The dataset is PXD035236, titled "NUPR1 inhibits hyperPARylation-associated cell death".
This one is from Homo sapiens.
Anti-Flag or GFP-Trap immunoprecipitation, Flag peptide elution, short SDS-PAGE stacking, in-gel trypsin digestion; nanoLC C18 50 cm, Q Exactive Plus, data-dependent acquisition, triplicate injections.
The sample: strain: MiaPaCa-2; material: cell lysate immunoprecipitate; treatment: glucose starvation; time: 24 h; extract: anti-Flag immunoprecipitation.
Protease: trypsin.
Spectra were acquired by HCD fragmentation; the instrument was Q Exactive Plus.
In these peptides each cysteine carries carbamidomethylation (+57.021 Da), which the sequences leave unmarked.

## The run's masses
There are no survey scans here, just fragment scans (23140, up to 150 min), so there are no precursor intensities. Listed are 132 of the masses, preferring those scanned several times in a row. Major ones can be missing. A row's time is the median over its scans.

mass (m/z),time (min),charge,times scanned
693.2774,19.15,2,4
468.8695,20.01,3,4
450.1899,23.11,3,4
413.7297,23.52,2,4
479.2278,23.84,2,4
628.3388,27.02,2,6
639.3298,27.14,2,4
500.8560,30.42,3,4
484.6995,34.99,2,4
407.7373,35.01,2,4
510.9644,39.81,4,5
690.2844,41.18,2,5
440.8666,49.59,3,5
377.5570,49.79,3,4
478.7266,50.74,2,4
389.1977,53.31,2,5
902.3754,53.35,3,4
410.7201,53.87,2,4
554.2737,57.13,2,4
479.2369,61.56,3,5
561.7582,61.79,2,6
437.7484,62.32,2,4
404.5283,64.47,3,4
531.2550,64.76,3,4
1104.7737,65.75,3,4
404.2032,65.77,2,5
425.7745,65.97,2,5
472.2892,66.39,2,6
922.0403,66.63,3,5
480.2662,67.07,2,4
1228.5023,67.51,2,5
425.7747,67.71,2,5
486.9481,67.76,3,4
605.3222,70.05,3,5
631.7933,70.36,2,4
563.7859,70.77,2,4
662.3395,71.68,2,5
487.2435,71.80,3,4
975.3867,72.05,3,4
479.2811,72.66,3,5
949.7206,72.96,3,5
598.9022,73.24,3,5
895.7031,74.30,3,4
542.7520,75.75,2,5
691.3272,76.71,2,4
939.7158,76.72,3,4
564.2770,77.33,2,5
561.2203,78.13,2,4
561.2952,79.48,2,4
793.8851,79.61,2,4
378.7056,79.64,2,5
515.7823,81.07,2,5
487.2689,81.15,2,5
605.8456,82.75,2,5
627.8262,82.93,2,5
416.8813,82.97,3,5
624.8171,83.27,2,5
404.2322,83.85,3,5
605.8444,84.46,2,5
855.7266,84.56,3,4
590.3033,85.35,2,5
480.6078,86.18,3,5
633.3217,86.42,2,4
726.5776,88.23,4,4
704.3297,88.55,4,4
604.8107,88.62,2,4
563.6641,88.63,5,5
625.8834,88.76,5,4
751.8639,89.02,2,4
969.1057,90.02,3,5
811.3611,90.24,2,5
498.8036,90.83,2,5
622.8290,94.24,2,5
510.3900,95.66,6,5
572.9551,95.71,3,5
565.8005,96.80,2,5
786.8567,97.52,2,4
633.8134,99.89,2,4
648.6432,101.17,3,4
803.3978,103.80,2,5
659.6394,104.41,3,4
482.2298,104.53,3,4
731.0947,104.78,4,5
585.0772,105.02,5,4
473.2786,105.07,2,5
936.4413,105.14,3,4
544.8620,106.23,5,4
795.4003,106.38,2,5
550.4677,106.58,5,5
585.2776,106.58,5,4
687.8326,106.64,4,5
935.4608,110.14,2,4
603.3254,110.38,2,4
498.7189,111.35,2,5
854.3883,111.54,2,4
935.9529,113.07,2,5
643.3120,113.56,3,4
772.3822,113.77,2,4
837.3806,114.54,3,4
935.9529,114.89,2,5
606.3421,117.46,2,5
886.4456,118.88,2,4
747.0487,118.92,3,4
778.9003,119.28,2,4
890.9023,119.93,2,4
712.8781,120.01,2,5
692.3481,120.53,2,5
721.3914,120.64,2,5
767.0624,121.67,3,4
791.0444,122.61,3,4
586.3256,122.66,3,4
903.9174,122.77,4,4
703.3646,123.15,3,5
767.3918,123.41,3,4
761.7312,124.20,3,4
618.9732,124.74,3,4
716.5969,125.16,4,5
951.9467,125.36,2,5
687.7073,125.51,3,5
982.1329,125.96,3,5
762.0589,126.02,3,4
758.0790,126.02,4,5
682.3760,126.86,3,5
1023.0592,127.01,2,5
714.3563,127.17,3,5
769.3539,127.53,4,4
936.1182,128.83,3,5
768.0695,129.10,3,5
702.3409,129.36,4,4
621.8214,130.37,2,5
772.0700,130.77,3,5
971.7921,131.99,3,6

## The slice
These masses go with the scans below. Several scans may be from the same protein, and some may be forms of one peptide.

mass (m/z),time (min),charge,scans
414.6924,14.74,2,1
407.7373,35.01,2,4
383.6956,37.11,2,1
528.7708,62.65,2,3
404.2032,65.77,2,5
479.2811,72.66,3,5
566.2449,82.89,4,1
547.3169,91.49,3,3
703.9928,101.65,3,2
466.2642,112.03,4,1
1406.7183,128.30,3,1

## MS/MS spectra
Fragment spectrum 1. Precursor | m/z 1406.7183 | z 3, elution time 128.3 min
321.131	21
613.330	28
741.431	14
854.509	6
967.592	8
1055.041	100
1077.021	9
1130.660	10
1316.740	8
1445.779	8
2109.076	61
Sequences that fit:
#1 KVFKASPFLVGDDCVSIMNGTDEGVSAWITINFLTGSLK isolated at M+1 (prob. 0.55)
Source protein: Ectonucleoside triphosphate diphosphohydrolase 6 (ENTPD6, O75354), if the peptide is right
Identified fragments: 2109.08: b19+, 1055.04: b19++, 741.43: b7-NH3+

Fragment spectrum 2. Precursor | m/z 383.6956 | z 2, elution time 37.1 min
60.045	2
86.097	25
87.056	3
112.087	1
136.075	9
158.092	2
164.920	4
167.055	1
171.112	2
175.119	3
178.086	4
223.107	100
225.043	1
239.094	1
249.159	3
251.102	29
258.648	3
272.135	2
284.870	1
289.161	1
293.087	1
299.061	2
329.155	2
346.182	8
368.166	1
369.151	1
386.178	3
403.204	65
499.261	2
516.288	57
Sequences that fit:
#1 YSLGNGR (prob. 0.95)
Source protein: 2',3'-cyclic-nucleotide 3'-phosphodiesterase (CNP, P09543)
Identified fragments: 175.12: y1+ +R, 346.18: y3+ +NG, 403.20: y4+ +G, 516.29: y5+ +L, 258.65: y5++, 251.10: b2+ +YS, 158.09: y1-NH3+, 329.16: y3-NH3+, 386.18: y4-NH3+, 499.26: y5-NH3+, 223.11: a2+, 171.11: internal LG, 60.05: Imm-S, 86.10: Imm-L/I, 87.06: Imm-N, 112.09: Imm-R-NH3, 136.08: Imm-Y

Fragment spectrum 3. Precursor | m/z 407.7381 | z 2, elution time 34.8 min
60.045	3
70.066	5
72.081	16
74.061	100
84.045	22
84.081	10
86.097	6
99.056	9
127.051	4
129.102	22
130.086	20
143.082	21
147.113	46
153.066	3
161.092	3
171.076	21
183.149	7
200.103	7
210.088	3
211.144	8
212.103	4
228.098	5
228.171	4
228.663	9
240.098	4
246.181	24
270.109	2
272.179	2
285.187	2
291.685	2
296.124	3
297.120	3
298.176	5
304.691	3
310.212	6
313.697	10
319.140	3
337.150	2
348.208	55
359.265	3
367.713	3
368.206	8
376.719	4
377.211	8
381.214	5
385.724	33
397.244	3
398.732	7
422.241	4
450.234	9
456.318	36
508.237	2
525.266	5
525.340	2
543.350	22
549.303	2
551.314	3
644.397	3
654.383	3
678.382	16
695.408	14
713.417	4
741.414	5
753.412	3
Sequences that fit:
#1 TS[Dehydrated]TSPIVK (prob. 0.70)
#2 T[Dehydrated]STSPIVK (prob. 0.15)
The peaks do not settle the modification site.
Identified fragments (best match): 147.11: y1+ +K, 246.18: y2+ +V, 359.27: y3+ +I, 456.32: y4+ +P, 228.66: y4++, 543.35: y5+ +S, 272.18: y5++, 644.40: y6+ +T, 713.42: y7+ +S[Dehydrated], 171.08: b2+ +TS[Dehydrated], 129.10: y1-H2O+, 130.09: y1-NH3+, 228.17: y2-H2O+, 525.34: y5-H2O+, 313.70: y6-H2O++, 695.41: y7-H2O+, 348.21: y7-H2O++, 153.07: b2-H2O+, 74.06: a1+, 143.08: a2+, 398.73: parent-H2O++, 183.15: internal PI-CO, 211.14: internal PI, 298.18: internal SPI, 310.21: internal PIV, 397.24: internal SPIV, 60.05: Imm-S, 70.07: Imm-P, 72.08: Imm-V, 84.08: Imm-K-NH3, 86.10: Imm-L/I

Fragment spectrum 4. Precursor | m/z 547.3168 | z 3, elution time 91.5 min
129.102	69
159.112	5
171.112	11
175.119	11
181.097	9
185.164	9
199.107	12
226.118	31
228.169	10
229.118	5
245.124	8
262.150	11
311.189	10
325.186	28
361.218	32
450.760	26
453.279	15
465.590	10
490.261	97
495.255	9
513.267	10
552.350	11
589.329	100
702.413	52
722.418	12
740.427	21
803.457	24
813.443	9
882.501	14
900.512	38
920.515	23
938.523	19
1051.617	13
Sequences that fit:
#1 KVPQVSTPTLVEVSR (prob. 0.99)
Source protein: Albumin (ALB, P02768)
Identified fragments: 175.12: y1+ +R, 262.15: y2+ +S, 361.22: y3+ +V, 490.26: y4+ +E, 589.33: y5+ +V, 702.41: y6+ +L, 803.46: y7+ +T, 900.51: y8+ +P, 450.76: y8++, 228.17: b2+ +KV, 453.28: b4+ +PQ, 552.35: b5+ +V, 740.43: b7+ +ST, 938.52: b9+ +PT, 1051.62: b10+ +L, 245.12: y2-NH3+, 882.50: y8-H2O+, 311.19: b6-H2O++, 722.42: b7-H2O+, 920.52: b9-H2O+, 171.11: internal TP-CO, 181.10: internal TP-H2O, 199.11: internal TP, 226.12: internal PQ, 229.12: internal VE, 325.19: internal VPQ, 513.27: internal PQVST

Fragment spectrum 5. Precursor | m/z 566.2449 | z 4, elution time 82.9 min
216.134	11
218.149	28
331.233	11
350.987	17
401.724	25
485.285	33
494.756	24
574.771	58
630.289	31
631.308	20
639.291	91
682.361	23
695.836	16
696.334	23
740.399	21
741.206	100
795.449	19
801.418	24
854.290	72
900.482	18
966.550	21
Sequences that fit: no confident match

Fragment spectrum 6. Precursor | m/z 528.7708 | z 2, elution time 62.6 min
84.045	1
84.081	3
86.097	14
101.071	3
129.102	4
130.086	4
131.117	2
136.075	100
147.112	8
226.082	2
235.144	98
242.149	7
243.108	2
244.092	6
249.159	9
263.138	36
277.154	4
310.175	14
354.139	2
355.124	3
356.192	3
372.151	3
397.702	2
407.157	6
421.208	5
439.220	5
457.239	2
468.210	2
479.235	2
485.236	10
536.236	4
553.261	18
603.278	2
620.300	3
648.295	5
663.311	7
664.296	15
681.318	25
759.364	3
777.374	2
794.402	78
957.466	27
Sequences that fit:
#1 VYLQNEYK (prob. 0.99)
Source protein: Leucine-rich PPR motif-containing protein, mitochondrial (LRPPRC, P42704)
Identified fragments: 147.11: y1+ +K, 310.18: y2+ +Y, 439.22: y3+ +E, 553.26: y4+ +N, 681.32: y5+ +Q, 794.40: y6+ +L, 397.70: y6++, 957.47: y7+ +Y, 479.24: y7++, 263.14: b2+ +VY, 129.10: y1-H2O+, 130.09: y1-NH3+, 421.21: y3-H2O+, 536.24: y4-NH3+, 663.31: y5-H2O+, 664.30: y5-NH3+, 777.37: y6-NH3+, 235.14: a2+, 226.08: internal NE-H2O, 242.15: internal LQ, 243.11: internal QN, 244.09: internal NE, 249.16: internal YL-CO, 277.15: internal YL, 354.14: internal QNE-H2O, 356.19: internal LQN, 372.15: internal QNE, 407.16: internal NEY, 485.24: internal LQNE, 84.05: Imm-E-H2O, 84.08: Imm-K-NH3, 86.10: Imm-L/I, 101.07: Imm-Q, 136.08: Imm-Y

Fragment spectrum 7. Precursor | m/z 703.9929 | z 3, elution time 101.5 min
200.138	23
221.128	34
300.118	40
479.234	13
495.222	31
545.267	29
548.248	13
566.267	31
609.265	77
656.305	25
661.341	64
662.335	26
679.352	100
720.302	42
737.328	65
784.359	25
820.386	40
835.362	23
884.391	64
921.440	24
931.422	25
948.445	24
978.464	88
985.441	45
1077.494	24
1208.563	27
Sequences that fit:
#1 NLNHSLPSDFTFQNM[Oxidation]NSK (prob. 0.99)
Source protein: Serine/threonine-protein kinase 38 (STK38, Q15208)
Identified fragments: 495.22: y4+, 609.27: y5+ +N, 737.33: y6+ +Q, 884.39: y7+ +F, 985.44: y8+ +T, 479.23: b4+, 566.27: b5+ +S, 679.35: b6+ +L, 978.46: b9+ +PSD, 545.27: y5-CH4SO+, 720.30: y6-NH3+, 921.44: y8-CH4SO+, 661.34: b6-H2O+, 1208.56: b11-H2O+, 200.14: a2+, 300.12: internal PSD

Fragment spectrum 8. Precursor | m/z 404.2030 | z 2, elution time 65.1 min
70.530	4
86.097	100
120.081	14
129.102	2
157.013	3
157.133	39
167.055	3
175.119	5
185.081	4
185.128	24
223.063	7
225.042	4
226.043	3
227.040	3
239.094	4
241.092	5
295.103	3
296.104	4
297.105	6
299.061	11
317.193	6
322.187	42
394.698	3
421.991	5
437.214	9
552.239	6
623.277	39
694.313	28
Sequences that fit:
#1 LAADDFR (prob. 0.99)
Source protein: Keratin, type I cytoskeletal 18 (KRT18, P05783) (or a close relative)
Identified fragments: 175.12: y1+ +R, 322.19: y2+ +F, 437.21: y3+ +D, 552.24: y4+ +D, 623.28: y5+ +A, 694.31: y6+ +A, 185.13: b2+ +LA, 157.13: a2+, 86.10: Imm-L/I, 120.08: Imm-F

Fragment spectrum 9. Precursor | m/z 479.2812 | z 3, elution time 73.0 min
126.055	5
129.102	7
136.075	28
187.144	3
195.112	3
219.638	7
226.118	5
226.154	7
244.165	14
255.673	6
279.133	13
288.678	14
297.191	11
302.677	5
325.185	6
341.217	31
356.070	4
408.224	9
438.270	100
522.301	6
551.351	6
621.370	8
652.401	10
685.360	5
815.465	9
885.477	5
Sequences that fit: no peptide assigned

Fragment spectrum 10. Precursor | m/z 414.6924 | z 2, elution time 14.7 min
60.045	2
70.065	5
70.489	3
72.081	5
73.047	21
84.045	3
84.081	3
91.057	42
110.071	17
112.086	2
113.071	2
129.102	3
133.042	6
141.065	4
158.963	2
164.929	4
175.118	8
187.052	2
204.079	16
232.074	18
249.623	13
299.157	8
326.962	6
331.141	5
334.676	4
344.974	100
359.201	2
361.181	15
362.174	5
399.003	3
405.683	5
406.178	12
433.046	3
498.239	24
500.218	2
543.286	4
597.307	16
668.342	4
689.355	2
Sequences that fit:
#1 CAVHGER (prob. 0.98)
Source protein: E3 ubiquitin-protein ligase TRIM21 (TRIM21, P19474)
Identified fragments: 175.12: y1+ +R, 361.18: y3+ +GE, 498.24: y4+ +H, 249.62: y4++, 597.31: y5+ +V, 299.16: y5++, 668.34: y6+ +A, 334.68: y6++, 232.07: b2+ +CA, 331.14: b3+ +V, 133.04: a1+, 204.08: a2+, 405.68: parent-H2O++, 406.18: parent-NH3++, 72.08: Imm-V, 84.05: Imm-E-H2O, 110.07: Imm-H, 112.09: Imm-R-NH3

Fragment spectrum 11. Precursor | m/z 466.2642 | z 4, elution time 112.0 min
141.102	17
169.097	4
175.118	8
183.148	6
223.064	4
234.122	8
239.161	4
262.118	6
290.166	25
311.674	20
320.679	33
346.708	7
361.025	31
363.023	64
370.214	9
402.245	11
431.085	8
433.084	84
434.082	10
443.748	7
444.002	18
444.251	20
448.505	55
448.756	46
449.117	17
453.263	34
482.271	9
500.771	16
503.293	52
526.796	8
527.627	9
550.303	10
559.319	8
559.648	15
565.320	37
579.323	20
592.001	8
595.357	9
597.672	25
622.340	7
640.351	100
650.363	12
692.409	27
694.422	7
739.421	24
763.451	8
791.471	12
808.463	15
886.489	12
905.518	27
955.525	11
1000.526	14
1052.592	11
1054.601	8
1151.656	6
Sequences that fit:
#1 APIRPDIVNFVHTNLR (prob. 0.99)
Source protein: Large ribosomal subunit protein uL4 (RPL4, P36578)
Identified fragments: 175.12: y1+ +R, 402.25: y3+ +NL, 503.29: y4+ +T, 640.35: y5+ +H, 320.68: y5++, 739.42: y6+ +V, 370.21: y6++, 886.49: y7+ +F, 443.75: y7++, 1000.53: y8+ +N, 500.77: y8++, 550.30: y9++ +V, 527.63: y13+++, 565.32: y14+++ +I, 597.67: y15+++ +P, 448.51: y15++++, 169.10: b2+ +AP, 650.36: b6+, 763.45: b7+ +I, 622.34: y5-H2O+, 311.67: y5-H2O++, 141.10: a2+, 234.12: internal NF-CO, 262.12: internal NF, 482.27: internal IRPD, 579.32: internal PIRPD, 692.41: internal PIRPDI, 448.76: y15++++ 13C

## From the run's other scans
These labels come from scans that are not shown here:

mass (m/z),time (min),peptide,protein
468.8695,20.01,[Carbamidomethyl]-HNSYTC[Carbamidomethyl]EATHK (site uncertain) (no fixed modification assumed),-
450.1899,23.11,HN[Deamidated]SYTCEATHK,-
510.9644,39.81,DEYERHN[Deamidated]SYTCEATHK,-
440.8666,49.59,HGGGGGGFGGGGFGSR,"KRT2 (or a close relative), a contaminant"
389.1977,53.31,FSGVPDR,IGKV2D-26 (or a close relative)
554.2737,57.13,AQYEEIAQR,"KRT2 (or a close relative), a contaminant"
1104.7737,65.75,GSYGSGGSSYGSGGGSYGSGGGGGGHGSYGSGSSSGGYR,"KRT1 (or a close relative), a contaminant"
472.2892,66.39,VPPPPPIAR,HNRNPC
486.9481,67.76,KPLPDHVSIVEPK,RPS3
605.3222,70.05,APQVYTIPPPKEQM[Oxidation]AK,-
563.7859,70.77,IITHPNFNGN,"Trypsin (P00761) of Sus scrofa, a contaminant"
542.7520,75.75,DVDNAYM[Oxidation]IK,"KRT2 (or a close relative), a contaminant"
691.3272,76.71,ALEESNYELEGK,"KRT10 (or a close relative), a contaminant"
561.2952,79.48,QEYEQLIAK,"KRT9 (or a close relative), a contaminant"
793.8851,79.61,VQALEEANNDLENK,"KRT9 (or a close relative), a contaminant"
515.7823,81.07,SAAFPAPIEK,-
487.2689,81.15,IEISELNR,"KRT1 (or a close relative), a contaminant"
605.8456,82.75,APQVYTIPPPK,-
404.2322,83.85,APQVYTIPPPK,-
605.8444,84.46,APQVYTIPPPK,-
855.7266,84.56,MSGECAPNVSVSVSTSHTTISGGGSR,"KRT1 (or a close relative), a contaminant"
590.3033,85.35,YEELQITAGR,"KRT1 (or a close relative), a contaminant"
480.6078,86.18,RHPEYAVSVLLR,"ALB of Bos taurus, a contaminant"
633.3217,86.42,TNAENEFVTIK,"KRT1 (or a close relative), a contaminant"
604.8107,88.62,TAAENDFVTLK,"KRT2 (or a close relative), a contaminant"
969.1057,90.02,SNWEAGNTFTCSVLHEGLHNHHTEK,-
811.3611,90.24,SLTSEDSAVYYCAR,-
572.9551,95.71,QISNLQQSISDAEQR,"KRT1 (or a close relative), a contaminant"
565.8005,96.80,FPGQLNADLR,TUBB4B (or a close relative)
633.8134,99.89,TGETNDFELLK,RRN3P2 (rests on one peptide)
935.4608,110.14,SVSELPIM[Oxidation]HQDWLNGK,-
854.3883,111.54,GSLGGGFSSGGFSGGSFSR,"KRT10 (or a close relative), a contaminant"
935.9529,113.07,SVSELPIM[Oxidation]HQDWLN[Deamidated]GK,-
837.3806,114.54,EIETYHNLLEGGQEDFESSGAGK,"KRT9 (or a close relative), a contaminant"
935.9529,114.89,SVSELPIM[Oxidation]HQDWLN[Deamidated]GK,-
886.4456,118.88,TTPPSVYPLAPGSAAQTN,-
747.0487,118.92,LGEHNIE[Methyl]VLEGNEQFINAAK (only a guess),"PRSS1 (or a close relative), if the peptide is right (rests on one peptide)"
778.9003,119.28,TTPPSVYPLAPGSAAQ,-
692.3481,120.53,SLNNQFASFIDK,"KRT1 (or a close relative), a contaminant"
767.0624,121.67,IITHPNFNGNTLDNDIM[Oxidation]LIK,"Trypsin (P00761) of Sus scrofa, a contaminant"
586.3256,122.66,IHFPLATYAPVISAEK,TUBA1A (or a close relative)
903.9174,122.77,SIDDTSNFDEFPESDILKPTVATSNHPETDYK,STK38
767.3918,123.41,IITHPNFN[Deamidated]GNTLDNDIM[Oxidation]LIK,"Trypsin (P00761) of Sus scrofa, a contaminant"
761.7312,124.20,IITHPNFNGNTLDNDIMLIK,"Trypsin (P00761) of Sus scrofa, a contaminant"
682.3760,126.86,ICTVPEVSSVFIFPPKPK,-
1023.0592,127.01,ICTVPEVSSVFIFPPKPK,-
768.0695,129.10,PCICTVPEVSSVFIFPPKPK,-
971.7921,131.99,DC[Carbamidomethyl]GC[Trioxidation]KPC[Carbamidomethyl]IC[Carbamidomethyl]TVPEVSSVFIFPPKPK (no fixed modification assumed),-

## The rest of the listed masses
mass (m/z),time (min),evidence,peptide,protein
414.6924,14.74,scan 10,CAVHGER,TRIM21
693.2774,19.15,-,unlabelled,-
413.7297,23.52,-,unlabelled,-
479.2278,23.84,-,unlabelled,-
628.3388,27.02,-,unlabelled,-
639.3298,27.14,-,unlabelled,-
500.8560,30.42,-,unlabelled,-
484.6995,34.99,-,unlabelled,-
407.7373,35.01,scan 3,TS[Dehydrated]TSPIVK (site uncertain),-
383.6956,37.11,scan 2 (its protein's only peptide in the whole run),YSLGNGR,CNP (rests on one peptide)
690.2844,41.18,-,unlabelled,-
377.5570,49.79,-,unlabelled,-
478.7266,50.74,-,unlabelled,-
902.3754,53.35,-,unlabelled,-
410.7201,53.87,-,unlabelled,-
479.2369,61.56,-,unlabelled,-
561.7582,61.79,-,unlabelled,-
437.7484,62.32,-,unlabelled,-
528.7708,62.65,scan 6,VYLQNEYK,LRPPRC
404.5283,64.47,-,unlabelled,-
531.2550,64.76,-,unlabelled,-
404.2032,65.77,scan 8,LAADDFR,KRT18 (or a close relative)
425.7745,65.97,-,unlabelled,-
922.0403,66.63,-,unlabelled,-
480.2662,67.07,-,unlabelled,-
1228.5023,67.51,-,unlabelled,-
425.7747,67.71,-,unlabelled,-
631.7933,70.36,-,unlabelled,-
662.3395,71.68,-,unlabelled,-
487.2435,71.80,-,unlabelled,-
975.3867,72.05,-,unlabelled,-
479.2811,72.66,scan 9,unlabelled,-
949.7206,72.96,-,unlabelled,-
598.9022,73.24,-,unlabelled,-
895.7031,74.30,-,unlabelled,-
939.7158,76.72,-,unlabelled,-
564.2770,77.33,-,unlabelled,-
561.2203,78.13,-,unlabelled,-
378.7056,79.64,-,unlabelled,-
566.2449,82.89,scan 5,unlabelled,-
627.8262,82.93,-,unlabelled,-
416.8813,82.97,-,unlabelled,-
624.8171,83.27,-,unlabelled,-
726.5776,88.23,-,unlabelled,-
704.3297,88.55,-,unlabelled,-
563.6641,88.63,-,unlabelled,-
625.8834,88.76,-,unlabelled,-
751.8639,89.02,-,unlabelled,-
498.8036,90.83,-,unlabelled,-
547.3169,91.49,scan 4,KVPQVSTPTLVEVSR,ALB
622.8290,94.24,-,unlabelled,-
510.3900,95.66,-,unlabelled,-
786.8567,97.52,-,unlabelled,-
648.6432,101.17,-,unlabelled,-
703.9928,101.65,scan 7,NLNHSLPSDFTFQNM[Oxidation]NSK,STK38
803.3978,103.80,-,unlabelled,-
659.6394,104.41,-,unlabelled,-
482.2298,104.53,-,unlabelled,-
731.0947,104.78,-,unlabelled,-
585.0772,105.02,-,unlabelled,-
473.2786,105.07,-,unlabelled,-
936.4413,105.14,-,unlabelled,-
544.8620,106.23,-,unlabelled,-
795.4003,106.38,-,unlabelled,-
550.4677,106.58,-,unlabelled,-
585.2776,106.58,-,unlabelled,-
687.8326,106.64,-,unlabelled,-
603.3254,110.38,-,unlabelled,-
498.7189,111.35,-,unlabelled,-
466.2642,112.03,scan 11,APIRPDIVNFVHTNLR,RPL4
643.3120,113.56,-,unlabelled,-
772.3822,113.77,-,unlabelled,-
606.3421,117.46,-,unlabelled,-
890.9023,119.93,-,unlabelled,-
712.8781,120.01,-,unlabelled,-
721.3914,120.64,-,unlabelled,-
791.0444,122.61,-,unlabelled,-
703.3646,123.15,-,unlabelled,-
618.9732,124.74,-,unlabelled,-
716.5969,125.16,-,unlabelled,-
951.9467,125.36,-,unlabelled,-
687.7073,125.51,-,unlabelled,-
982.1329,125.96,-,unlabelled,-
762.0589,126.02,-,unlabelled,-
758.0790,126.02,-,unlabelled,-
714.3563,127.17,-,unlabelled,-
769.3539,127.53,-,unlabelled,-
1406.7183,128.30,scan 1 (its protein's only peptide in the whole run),KVFKASPFLVGDDCVSIMNGTDEGVSAWITINFLTGSLK isolated at M+1 (uncertain),"ENTPD6, if the peptide is right (rests on one peptide)"
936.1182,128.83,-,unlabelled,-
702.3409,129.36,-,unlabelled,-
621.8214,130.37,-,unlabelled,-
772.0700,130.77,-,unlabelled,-